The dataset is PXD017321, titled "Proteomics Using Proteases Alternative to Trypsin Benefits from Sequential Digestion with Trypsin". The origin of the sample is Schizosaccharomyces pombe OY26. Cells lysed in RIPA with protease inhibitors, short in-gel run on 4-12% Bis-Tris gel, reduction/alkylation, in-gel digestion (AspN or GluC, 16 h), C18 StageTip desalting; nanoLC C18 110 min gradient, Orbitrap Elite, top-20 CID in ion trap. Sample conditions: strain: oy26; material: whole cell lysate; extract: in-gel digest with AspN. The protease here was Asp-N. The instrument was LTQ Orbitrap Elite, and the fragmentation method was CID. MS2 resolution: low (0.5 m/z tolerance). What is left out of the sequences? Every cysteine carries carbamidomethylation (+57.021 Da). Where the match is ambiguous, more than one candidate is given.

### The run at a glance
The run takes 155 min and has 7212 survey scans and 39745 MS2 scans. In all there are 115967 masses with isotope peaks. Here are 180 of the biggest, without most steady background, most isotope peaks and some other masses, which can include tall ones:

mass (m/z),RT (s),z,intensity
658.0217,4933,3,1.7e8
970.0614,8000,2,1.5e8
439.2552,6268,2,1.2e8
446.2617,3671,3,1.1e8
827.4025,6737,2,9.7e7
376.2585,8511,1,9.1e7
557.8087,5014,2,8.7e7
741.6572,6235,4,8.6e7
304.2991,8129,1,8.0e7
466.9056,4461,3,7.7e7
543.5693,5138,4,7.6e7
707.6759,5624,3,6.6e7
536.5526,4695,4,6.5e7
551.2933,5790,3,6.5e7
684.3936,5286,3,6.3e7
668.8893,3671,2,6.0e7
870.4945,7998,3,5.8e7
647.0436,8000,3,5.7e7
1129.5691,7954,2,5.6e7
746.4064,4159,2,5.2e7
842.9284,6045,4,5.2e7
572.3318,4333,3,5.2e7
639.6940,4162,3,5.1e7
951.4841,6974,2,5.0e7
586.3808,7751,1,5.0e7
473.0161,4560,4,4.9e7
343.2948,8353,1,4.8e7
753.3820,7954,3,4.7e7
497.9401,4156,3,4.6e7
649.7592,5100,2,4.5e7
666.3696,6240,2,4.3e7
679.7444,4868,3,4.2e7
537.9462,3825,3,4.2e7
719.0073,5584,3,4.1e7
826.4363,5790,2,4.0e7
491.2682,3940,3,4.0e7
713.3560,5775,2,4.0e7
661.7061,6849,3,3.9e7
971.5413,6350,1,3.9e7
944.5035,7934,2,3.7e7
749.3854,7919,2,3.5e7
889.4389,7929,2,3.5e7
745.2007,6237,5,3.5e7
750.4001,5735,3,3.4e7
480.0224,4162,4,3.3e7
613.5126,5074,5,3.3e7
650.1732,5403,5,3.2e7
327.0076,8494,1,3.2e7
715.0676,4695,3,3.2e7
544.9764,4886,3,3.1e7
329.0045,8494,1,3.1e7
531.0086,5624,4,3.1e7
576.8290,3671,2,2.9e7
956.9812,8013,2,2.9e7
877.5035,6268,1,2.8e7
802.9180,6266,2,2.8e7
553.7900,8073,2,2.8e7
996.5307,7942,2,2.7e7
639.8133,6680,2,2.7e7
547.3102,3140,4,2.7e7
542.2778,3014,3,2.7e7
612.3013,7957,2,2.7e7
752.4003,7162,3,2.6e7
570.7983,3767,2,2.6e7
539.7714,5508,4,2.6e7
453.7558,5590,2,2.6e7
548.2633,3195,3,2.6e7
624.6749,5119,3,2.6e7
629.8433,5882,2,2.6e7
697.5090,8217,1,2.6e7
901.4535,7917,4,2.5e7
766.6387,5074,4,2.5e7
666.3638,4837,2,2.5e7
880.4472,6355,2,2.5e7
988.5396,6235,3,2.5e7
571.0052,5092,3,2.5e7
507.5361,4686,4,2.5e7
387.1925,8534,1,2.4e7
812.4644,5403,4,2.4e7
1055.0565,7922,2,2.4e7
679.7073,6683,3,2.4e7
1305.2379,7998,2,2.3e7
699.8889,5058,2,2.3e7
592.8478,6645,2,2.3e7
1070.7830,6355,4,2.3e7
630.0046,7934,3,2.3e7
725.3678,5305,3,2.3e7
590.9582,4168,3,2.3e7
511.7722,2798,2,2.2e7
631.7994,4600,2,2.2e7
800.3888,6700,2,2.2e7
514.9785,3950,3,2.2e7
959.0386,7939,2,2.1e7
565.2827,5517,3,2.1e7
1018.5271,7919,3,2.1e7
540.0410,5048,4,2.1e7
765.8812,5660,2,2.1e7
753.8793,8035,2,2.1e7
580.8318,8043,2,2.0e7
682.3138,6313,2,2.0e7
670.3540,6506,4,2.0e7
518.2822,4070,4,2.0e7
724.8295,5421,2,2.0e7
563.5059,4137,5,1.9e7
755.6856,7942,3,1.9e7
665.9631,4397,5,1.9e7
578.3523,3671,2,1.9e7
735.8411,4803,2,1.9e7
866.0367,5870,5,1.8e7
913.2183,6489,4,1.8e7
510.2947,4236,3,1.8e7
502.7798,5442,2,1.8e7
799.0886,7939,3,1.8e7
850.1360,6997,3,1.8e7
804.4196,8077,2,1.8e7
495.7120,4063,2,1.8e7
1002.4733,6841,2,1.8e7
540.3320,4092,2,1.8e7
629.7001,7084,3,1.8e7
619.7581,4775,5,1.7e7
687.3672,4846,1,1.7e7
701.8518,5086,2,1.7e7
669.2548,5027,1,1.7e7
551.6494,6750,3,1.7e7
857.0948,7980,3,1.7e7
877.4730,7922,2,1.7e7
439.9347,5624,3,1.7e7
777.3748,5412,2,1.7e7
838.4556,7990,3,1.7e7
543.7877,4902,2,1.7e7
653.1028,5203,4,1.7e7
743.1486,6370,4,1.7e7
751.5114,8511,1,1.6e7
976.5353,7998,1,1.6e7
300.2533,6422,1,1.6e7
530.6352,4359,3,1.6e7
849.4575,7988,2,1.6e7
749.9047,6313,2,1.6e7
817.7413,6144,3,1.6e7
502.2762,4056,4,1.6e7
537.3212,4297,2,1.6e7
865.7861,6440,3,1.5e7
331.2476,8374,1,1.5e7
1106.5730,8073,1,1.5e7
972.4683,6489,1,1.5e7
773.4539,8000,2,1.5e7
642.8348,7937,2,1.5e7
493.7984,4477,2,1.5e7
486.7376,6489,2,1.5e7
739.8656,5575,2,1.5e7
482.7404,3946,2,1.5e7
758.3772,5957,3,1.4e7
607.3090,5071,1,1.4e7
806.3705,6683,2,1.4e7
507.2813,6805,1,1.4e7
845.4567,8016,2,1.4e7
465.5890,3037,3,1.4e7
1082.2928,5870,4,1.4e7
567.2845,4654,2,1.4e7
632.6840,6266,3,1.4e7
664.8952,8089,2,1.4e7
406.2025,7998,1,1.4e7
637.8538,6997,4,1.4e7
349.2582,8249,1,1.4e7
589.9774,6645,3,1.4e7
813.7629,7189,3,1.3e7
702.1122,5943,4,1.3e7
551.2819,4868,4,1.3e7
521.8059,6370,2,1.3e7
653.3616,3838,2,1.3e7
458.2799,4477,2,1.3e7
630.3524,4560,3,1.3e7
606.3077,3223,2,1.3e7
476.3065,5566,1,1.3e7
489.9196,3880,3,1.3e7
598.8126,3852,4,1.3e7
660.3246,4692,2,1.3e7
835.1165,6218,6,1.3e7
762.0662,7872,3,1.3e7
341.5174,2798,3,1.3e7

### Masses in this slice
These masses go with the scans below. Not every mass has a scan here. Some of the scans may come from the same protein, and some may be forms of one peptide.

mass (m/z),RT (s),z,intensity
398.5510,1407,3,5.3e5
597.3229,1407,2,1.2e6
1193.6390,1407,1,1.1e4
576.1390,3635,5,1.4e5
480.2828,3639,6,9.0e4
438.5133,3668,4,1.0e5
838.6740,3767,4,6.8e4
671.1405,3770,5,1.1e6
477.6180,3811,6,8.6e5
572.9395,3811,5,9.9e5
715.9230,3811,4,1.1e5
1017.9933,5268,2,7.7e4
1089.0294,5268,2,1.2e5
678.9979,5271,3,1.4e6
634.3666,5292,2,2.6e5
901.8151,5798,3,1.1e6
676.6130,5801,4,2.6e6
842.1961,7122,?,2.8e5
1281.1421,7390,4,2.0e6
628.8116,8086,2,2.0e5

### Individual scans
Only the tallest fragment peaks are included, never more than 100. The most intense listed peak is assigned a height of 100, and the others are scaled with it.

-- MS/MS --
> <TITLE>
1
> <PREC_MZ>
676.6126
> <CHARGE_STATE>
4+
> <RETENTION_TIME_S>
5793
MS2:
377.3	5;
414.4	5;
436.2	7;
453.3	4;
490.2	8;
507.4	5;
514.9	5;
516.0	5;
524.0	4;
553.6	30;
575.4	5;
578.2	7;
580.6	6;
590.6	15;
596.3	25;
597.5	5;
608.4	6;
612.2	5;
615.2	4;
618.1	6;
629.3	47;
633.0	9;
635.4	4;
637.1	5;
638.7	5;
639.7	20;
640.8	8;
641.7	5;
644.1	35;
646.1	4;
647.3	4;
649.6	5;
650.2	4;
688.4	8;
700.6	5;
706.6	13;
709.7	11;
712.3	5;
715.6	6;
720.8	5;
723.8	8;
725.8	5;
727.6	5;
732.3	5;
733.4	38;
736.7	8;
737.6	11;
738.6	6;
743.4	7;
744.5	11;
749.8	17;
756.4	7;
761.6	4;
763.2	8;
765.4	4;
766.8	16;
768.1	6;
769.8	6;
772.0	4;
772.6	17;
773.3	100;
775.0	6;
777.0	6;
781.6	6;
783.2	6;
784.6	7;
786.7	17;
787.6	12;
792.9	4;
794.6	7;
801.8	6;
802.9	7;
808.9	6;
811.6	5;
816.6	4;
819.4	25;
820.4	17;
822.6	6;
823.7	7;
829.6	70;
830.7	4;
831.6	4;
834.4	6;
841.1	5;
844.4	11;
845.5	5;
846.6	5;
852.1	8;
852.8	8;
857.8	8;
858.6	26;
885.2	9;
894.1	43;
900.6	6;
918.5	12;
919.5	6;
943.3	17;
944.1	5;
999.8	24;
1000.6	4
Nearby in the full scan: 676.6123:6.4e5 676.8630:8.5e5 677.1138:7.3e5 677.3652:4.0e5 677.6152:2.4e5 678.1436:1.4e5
Putative peptide: DFNLPKHPEVGVPNLQVIKACQSL
Posterior probability: 99%
What each peak is: {"377.3": "b3", "553.6": "b15+++", "578.2": "y5", "596.3": "b16+++", "629.3": "b17+++", "706.6": "y19+++ or y6", "709.7": "b19+++", "733.4": "b20+++", "773.3": "b14++", "786.7": "b21+++", "819.4": "y7", "820.4": "y7 M+1", "829.6": "b15++", "918.5": "y8", "919.5": "y8 M+1", "943.3": "b17++", "999.8": "b18++"}

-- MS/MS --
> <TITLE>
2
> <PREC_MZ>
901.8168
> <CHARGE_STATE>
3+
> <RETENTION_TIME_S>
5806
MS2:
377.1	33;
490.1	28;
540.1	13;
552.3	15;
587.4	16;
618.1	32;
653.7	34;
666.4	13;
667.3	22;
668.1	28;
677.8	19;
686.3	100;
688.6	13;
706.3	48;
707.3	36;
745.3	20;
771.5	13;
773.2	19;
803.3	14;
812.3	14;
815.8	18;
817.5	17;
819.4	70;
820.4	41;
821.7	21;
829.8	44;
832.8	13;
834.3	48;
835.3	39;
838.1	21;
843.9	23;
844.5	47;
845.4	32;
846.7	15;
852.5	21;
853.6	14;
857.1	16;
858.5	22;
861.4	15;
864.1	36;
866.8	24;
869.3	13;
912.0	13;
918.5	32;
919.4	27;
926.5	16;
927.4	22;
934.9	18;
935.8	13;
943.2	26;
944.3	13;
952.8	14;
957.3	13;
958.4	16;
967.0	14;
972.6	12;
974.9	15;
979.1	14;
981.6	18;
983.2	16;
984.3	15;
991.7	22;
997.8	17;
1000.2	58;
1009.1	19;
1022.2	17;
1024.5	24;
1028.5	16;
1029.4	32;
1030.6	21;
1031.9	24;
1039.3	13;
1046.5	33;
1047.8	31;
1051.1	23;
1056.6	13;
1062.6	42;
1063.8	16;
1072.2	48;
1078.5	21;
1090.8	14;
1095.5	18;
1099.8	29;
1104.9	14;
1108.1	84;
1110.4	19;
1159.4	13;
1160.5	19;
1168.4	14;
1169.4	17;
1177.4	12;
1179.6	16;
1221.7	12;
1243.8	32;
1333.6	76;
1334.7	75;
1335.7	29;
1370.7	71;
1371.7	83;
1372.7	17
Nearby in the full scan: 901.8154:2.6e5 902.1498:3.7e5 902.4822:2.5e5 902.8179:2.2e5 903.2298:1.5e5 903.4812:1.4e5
Same neutral mass as scan 1, at another charge and at about the same time. Shared peaks include scan 1's b3, b15++, b17++, y7 and y8.
Putative peptide: DFNLPKHPEVGVPNLQVIKACQSL
Posterior probability: 99%
What each peak is: {"377.1": "b3", "490.1": "b4", "667.3": "b12++", "686.3": "y12++", "706.3": "y6", "819.4": "y7", "820.4": "y7 M+1", "829.8": "b15++", "834.3": "b7-H2O", "852.5": "b7", "853.6": "b7 M+1", "918.5": "y8", "926.5": "y17++", "943.2": "b17++", "1028.5": "y9-H2O", "1046.5": "y9", "1078.5": "b9", "1108.1": "y20++", "1159.4": "y10 or b10-H2O", "1160.5": "b10-NH3", "1177.4": "b10", "1333.6": "b12", "1334.7": "b12 M+1", "1370.7": "y12"}

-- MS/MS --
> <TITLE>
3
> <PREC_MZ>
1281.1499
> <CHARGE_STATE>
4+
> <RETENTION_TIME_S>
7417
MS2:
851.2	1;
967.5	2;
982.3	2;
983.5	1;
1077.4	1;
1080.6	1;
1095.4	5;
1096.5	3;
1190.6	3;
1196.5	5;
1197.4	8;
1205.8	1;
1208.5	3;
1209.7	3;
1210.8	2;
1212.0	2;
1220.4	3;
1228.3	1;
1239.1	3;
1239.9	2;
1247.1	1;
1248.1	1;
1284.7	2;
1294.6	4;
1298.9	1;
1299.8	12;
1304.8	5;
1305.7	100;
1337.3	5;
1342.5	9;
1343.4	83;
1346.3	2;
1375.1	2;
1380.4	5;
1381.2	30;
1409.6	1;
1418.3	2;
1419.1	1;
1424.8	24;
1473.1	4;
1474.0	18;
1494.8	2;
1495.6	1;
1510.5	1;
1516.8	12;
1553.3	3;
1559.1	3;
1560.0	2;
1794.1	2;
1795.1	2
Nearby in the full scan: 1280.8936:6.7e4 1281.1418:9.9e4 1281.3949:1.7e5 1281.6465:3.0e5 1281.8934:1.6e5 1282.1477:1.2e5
Putative peptide: none found

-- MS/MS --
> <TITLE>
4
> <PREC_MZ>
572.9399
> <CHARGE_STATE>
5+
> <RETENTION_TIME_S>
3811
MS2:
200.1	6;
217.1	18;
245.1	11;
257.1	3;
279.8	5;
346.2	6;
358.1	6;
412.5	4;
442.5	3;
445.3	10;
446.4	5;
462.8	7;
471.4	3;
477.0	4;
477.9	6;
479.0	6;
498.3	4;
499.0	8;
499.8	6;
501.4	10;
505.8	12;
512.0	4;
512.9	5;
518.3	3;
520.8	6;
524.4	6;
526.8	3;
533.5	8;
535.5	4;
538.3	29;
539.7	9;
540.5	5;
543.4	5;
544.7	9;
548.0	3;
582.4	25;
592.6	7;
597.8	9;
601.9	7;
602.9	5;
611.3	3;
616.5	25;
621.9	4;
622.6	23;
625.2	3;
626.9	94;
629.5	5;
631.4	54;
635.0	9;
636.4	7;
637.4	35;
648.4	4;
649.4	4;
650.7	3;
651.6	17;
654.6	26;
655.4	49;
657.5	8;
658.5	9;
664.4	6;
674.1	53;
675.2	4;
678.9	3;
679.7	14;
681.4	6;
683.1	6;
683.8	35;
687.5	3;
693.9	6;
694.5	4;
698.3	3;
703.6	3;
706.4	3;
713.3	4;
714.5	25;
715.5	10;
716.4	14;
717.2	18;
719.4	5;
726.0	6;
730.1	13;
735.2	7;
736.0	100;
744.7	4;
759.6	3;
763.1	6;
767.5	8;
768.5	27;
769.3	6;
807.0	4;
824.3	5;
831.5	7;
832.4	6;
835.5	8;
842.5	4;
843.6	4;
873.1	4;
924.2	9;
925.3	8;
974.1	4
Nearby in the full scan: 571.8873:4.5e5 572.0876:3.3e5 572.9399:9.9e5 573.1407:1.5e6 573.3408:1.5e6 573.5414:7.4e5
Putative peptide: MLIPKENRKAIHQALFQQGVLVAKK
Posterior probability: 99%
What each peak is: {"217.1": "a2", "245.1": "b2", "346.2": "y3", "445.3": "y4", "582.4": "b15+++ or b10-H2O++", "631.4": "b16+++", "651.6": "y12++", "657.5": "y6", "674.1": "b17+++", "714.5": "y7", "716.4": "b12++ or b18+++", "768.5": "b20+++", "835.5": "y22+++", "842.5": "y8"}

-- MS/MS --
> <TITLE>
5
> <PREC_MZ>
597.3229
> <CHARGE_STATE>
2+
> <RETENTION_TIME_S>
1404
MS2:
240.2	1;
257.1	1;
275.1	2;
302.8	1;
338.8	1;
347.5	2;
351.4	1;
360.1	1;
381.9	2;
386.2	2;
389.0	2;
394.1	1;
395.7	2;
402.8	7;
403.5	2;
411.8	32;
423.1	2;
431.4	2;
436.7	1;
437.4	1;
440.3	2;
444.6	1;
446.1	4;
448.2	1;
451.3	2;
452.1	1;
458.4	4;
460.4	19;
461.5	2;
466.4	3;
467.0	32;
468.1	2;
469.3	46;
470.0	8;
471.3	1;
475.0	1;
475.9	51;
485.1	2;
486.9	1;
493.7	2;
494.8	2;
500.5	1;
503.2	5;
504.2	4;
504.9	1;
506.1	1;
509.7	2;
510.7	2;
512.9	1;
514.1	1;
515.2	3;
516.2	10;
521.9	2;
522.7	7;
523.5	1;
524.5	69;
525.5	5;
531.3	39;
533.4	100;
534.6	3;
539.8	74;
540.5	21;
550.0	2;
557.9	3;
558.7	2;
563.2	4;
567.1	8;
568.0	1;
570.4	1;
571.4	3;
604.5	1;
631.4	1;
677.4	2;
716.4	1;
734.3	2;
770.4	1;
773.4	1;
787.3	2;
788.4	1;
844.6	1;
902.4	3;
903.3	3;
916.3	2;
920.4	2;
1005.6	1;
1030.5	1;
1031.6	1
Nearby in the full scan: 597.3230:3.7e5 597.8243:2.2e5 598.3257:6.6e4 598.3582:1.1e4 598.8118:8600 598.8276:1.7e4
Putative peptide: DAGYRRAEKK
Posterior probability: 99%
What each peak is: {"460.4": "b8++", "475.9": "y7++", "524.5": "b9++", "539.8": "y9++", "563.2": "b5", "902.4": "b8-NH3"}

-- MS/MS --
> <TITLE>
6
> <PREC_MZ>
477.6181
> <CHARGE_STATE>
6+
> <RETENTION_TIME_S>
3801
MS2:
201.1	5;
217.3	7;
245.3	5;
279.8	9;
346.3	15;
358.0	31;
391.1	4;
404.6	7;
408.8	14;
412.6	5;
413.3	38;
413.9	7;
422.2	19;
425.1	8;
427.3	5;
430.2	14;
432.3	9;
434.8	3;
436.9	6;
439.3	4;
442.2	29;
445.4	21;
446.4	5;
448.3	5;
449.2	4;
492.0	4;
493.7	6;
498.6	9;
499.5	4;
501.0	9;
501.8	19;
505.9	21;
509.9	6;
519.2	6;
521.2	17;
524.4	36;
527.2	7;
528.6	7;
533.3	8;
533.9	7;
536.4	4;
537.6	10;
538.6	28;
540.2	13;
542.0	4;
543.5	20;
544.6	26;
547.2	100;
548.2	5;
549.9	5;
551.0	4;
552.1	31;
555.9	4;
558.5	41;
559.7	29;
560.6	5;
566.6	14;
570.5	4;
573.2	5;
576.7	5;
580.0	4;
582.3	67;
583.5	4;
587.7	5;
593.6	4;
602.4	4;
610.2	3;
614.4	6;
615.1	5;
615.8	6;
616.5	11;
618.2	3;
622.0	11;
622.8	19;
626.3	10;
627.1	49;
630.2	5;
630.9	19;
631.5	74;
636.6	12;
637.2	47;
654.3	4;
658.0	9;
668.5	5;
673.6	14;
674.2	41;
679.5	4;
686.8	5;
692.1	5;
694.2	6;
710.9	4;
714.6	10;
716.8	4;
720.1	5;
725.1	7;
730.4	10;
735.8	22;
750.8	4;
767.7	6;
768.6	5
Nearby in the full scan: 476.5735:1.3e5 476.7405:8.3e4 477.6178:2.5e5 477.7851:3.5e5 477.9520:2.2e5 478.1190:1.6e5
The same neutral mass as scan 4, at another charge and at about the same time. Recurring here: that scan's b2, y3, y4 and y7.
Putative peptide: MLIPKENRKAIHQALFQQGVLVAKK
Posterior probability: 99%
What each peak is: {"245.3": "b2", "279.8": "y5++", "346.3": "y3", "358.0": "y7++ or b3", "445.4": "y4", "446.4": "y4 M+1", "544.6": "b14+++", "558.5": "y5", "582.3": "b15+++", "627.1": "y17+++", "714.6": "y7"}

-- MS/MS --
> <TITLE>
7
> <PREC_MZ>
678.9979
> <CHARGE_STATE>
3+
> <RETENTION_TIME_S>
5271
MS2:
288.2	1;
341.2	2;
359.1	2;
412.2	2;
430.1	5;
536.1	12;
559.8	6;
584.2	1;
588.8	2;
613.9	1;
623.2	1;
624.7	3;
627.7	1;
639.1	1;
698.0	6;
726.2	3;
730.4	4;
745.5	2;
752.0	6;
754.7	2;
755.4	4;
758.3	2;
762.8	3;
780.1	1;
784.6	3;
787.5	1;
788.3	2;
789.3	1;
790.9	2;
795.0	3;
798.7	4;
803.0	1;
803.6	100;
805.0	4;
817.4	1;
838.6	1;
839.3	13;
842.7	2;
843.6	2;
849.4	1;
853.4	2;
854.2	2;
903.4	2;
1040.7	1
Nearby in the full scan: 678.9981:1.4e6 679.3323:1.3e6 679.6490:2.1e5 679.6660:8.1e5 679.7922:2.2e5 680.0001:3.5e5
Putative peptide: DDGAAPGGFAPSFRGGFGRPV
Posterior probability: 99%
What each peak is: {"341.2": "b4-H2O", "359.1": "b4", "412.2": "b5-H2O", "536.1": "y16+++", "559.8": "y17+++", "588.8": "y11++", "698.0": "y13++", "788.3": "b9", "789.3": "b9 M+1", "803.6": "y16++", "839.3": "y17++"}

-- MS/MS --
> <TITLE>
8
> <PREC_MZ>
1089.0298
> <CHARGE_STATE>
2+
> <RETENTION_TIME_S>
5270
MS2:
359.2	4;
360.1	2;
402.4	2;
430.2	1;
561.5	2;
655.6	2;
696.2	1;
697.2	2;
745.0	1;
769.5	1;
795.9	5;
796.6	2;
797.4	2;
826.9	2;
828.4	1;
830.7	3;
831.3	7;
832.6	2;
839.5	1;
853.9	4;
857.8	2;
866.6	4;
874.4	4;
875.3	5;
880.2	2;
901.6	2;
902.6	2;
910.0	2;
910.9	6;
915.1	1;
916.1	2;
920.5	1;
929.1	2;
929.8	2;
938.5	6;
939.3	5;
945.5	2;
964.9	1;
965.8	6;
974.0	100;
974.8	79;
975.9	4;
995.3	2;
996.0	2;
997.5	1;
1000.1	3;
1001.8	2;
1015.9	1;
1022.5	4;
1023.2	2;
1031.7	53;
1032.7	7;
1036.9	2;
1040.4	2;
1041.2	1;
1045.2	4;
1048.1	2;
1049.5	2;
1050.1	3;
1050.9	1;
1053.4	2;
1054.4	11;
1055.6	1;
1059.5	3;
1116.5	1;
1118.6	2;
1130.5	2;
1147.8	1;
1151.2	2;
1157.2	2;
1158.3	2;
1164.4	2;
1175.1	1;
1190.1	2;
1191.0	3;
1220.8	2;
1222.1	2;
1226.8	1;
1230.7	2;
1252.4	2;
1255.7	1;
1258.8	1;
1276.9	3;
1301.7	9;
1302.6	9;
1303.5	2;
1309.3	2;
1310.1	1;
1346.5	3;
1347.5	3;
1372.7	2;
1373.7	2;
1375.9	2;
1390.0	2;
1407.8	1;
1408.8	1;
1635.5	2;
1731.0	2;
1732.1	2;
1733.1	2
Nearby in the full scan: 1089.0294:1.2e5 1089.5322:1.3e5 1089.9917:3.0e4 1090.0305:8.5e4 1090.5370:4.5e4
Relative to scan 7, this peptide measures about 142.07 Da heavier. The peaks in common include that scan's b4. Moved by the same mass, divided by the ion's charge: scan 7's y16++ to 874.4 (y18++ here), y17++ to 910.0 (y19++ here).
Putative peptide: DDGAAPGGFAPSFRGGFGRPVAA
Posterior probability: 99%
What each peak is: {"359.2": "b4", "797.4": "y16++", "874.4": "y18++", "910.0": "y19++", "938.5": "b11-H2O", "945.5": "y20++", "974.0": "y21++", "1031.7": "y22++", "1301.7": "y13-NH3", "1346.5": "b14", "1372.7": "y14-NH3", "1373.7": "y14-NH3 M+1", "1731.0": "y18-NH3", "1732.1": "y18-NH3 M+1"}

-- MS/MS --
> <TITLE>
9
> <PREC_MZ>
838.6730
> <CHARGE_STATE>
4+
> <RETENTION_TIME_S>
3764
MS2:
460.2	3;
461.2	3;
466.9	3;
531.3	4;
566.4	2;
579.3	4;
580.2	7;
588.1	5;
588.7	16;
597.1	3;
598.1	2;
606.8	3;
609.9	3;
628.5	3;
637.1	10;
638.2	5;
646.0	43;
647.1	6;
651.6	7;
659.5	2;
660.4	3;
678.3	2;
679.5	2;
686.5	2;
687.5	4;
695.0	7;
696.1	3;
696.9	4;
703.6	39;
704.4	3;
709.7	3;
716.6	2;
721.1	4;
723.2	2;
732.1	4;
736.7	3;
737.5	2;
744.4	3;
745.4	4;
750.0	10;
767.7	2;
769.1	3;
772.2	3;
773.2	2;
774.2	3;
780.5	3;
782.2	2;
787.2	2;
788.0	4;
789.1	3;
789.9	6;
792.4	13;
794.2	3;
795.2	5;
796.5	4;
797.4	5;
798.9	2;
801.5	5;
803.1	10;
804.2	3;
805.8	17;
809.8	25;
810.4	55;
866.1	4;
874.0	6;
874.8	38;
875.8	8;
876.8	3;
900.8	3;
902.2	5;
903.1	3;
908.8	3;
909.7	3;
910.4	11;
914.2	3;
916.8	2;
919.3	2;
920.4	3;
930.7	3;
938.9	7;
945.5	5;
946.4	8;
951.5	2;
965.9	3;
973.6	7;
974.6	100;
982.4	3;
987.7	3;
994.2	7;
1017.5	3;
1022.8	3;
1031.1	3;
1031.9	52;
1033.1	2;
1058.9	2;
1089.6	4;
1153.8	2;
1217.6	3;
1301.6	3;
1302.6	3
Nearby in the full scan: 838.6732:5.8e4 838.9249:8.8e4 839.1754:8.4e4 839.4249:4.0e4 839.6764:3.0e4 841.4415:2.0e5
Putative peptide: DAGYRRAEKKDDGAAPGGFAPSFRGGFGRPVAA
Posterior probability: 90%
What each peak is: {"588.7": "b10++", "646.0": "b11++", "703.6": "b12++", "803.1": "b15++", "805.8": "y25-H2O+++", "874.8": "y18++", "910.4": "y19++", "919.3": "b8", "1031.9": "y22++ or b30+++"}

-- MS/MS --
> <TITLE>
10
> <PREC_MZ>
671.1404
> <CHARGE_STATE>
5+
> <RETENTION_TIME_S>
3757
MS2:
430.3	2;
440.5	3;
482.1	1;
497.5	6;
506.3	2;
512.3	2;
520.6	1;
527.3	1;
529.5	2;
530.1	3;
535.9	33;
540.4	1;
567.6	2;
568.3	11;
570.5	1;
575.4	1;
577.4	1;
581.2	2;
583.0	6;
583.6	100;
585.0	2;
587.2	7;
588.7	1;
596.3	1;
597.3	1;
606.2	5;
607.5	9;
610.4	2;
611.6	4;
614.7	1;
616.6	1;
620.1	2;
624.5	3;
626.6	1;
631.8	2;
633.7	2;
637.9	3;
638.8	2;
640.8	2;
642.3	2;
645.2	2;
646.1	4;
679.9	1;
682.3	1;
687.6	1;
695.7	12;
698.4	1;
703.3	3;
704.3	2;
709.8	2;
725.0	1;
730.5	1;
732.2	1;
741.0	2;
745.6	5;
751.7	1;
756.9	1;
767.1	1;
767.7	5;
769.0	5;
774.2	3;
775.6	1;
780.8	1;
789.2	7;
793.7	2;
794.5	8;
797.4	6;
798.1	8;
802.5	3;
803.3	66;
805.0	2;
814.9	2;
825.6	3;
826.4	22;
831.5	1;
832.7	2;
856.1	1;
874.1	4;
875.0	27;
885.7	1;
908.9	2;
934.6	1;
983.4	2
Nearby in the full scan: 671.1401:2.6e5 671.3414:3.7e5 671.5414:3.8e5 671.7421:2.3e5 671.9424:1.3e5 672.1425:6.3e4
Putative peptide: DAGYRRAEKKDDGAAPGGFAPSFRGGFGRPVAA
Posterior probability: 99%
What each peak is: {"568.3": "b16+++ or y11++", "583.6": "y18+++", "695.7": "y14++", "803.3": "b15++", "826.4": "y17++"}

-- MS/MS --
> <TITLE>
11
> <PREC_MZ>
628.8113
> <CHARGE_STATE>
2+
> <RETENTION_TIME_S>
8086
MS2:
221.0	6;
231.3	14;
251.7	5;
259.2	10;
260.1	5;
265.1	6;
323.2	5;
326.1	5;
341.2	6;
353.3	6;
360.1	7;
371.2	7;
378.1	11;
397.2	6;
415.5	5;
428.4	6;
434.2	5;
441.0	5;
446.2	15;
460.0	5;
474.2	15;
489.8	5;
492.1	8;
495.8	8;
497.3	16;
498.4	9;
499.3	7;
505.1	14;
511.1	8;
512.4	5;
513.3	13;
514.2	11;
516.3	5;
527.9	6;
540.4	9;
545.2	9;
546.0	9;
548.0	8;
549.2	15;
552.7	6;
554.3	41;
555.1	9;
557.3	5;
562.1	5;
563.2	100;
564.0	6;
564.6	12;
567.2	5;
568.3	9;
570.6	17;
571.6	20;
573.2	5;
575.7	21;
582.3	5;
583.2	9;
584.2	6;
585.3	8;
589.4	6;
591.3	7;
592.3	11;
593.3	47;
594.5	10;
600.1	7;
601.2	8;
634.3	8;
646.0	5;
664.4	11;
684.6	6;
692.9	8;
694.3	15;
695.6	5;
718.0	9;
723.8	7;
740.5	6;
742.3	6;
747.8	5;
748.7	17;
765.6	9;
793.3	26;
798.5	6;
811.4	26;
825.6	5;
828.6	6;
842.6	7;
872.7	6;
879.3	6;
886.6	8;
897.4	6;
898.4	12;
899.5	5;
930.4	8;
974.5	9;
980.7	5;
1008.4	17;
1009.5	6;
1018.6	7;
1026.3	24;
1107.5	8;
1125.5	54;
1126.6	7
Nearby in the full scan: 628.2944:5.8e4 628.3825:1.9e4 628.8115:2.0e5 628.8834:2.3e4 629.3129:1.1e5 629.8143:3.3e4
Putative peptide: (+42.01)-SFTNATFSQVL
Posterior probability: 99%
What each peak is: {"231.3": "y2", "341.2": "y3-H2O", "360.1": "b3-H2O", "378.1": "b3", "446.2": "y4", "474.2": "b4-H2O", "492.1": "b4", "545.2": "b5-H2O", "563.2": "b5", "593.3": "y5", "594.5": "y5 M+1", "664.4": "b6", "694.3": "y6", "793.3": "b7-H2O", "811.4": "b7", "898.4": "b8", "899.5": "b8 M+1", "1008.4": "b9-H2O", "1026.3": "b9", "1107.5": "b10-H2O", "1125.5": "b10", "1126.6": "b10 M+1"}

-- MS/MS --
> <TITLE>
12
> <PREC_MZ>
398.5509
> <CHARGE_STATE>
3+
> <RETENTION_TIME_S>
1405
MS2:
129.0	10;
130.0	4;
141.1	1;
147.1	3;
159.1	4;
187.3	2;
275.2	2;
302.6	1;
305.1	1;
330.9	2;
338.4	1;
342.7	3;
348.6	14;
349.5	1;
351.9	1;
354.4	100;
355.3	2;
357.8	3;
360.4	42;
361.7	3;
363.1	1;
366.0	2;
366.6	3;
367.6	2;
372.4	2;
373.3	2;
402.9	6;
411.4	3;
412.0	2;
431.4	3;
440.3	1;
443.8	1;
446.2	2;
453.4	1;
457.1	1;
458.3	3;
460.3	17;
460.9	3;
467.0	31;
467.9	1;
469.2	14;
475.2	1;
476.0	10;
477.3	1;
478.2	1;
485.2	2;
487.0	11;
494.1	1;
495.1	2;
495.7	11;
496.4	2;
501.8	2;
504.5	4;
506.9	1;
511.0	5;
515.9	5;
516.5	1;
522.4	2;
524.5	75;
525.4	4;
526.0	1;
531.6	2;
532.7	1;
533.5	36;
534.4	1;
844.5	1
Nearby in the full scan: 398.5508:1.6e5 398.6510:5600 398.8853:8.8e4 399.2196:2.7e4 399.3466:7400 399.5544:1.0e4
The same neutral mass as scan 5, at another charge and at about the same time. The peaks in common include that scan's b8++, b9++ and y7++.
Putative peptide: DAGYRRAEKK
Posterior probability: 99%
What each peak is: {"129.0": "y1-H2O", "147.1": "y1", "159.1": "a2", "354.4": "y9-H2O+++", "360.4": "b6++ or y9+++", "458.3": "y4-NH3", "460.3": "b8++", "467.0": "y7-H2O++", "476.0": "y7++", "495.7": "y8-H2O++ or y8-NH3++", "504.5": "y8++", "524.5": "b9++"}

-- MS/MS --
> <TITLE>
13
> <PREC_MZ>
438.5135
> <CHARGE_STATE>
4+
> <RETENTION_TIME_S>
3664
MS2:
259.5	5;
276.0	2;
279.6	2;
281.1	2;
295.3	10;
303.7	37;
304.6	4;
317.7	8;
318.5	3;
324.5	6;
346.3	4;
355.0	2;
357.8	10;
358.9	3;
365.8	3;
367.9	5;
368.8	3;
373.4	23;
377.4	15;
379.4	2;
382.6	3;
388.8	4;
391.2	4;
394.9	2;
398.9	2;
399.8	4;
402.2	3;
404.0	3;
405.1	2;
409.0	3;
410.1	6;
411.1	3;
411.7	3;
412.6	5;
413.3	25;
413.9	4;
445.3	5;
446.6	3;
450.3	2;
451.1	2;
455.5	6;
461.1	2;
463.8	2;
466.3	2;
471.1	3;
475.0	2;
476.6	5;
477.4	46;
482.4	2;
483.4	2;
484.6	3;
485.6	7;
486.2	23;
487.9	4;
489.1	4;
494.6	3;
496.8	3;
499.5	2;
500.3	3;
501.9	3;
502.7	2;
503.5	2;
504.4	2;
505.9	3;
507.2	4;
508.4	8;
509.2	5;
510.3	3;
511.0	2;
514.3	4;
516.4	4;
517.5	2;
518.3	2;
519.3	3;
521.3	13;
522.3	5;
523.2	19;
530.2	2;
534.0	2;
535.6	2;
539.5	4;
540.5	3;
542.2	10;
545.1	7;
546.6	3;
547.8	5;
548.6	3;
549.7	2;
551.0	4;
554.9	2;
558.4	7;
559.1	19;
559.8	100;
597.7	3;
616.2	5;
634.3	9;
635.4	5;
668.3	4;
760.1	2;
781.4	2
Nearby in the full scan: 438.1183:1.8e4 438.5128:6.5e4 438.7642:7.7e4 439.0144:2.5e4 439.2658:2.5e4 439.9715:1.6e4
Putative peptide: AIHQALFQQGVLVAKK
Posterior probability: 99%
What each peak is: {"317.7": "b6++", "357.8": "y7++", "373.4": "y10+++", "445.3": "y4", "477.4": "y13+++", "486.2": "y9++", "521.3": "b5", "522.3": "b5 M+1", "523.2": "y14+++", "558.4": "y5", "559.1": "y10++", "634.3": "b6", "635.4": "b6 M+1", "781.4": "b7"}

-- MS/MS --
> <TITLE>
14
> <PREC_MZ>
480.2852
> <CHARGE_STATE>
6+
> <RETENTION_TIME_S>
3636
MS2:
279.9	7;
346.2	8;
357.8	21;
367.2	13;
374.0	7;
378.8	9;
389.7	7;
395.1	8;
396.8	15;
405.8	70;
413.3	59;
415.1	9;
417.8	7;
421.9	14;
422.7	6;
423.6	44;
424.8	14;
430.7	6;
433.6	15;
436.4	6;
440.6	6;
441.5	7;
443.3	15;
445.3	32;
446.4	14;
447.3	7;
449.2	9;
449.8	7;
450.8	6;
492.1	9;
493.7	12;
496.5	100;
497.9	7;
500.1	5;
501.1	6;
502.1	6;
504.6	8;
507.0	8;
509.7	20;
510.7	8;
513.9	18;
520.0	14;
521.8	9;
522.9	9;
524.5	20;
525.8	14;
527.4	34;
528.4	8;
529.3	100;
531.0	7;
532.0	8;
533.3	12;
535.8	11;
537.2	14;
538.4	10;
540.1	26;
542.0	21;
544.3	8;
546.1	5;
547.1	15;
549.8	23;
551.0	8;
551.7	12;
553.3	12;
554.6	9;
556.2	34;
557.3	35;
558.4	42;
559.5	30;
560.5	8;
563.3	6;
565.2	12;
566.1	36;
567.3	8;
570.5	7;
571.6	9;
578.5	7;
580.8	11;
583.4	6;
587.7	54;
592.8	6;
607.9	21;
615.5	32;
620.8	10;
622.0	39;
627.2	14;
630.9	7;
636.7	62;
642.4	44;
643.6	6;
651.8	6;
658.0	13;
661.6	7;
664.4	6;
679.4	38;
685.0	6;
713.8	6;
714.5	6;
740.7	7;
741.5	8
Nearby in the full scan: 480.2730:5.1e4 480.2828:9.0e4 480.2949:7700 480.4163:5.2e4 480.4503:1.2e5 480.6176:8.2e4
Against scan 6, this peptide measures about 16.00 Da heavier. Shared peaks include that scan's y4, y5 and y7. Moved by the same mass, divided by the ion's charge: scan 6's b15+++ to 587.7.
Putative peptide: M(+15.99)LIPKENRKAIHQALFQQGVLVAKK
Posterior probability: 98%
What each peak is: {"421.9": "b7++ or y8++", "445.3": "y4", "558.4": "y5", "587.7": "b15+++", "679.4": "y18+++ or b17+++", "714.5": "y7"}

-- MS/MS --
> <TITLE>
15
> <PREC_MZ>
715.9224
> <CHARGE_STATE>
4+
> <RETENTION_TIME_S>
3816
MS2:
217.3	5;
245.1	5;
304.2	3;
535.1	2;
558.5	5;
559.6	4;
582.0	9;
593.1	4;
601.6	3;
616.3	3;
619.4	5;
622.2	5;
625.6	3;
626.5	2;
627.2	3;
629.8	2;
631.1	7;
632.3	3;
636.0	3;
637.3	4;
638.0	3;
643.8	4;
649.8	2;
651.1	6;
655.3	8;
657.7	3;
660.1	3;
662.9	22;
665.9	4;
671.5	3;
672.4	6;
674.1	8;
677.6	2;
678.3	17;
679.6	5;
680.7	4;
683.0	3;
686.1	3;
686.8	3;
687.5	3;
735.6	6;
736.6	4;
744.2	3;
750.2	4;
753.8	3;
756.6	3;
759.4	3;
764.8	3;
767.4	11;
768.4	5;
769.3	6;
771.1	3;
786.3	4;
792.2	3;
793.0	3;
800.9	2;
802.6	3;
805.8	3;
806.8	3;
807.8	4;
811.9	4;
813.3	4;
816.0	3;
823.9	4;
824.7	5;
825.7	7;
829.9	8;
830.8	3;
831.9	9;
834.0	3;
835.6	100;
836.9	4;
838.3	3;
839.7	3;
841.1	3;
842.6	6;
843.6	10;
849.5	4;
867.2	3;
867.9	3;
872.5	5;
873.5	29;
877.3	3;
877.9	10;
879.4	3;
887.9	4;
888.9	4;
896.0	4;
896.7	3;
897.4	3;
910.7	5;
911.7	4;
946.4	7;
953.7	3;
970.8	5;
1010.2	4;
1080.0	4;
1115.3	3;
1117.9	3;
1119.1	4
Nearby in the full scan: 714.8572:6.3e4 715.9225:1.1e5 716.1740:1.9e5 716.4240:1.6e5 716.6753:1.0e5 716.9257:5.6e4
Same neutral mass as scan 4, at another charge and at about the same time. Shared peaks include scan 4's b2, b17+++, y8 and y22+++.
Putative peptide: MLIPKENRKAIHQALFQQGVLVAKK
Posterior probability: 99%
What each peak is: {"245.1": "b2", "558.5": "y5", "582.0": "b15+++", "674.1": "b17+++", "831.9": "y15-NH3++ or y15-H2O++", "835.6": "y22+++", "842.6": "y8"}

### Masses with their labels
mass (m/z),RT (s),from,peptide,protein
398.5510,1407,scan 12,DAGYRRAEKK,rps1002 (or a close relative)
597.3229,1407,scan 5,DAGYRRAEKK,rps1002 (or a close relative)
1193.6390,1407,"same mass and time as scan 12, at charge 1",DAGYRRAEKK,rps1002 (or a close relative)
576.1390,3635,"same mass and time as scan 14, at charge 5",M(+15.99)LIPKENRKAIHQALFQQGVLVAKK,rps1002
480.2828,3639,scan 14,M(+15.99)LIPKENRKAIHQALFQQGVLVAKK,rps1002
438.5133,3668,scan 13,AIHQALFQQGVLVAKK,rps1002
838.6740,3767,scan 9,DAGYRRAEKKDDGAAPGGFAPSFRGGFGRPVAA,rps1002
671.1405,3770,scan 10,DAGYRRAEKKDDGAAPGGFAPSFRGGFGRPVAA,rps1002
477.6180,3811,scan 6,MLIPKENRKAIHQALFQQGVLVAKK,rps1002
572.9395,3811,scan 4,MLIPKENRKAIHQALFQQGVLVAKK,rps1002
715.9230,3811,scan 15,MLIPKENRKAIHQALFQQGVLVAKK,rps1002
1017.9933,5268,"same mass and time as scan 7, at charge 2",DDGAAPGGFAPSFRGGFGRPV,rps1002
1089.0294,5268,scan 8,DDGAAPGGFAPSFRGGFGRPVAA,rps1002
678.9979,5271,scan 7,DDGAAPGGFAPSFRGGFGRPV,rps1002
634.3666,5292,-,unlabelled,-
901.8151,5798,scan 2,DFNLPKHPEVGVPNLQVIKACQSL,rps1002 (or a close relative)
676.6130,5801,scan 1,DFNLPKHPEVGVPNLQVIKACQSL,rps1002 (or a close relative)
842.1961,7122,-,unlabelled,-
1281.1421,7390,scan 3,unlabelled,-
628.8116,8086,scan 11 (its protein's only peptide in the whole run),(+42.01)-SFTNATFSQVL,dcp2 (rests on one peptide)

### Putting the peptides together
- Scans 1, 2, 4, 5, 6, 7, 8, 9, 10, 12, 13, 14 and 15: 7 peptides of Small ribosomal subunit protein eS10B (rps1002, O13614). These scans cover residues 1-49 and 115-147 of its 147 residues. 2 of the peptides could also come from a close relative.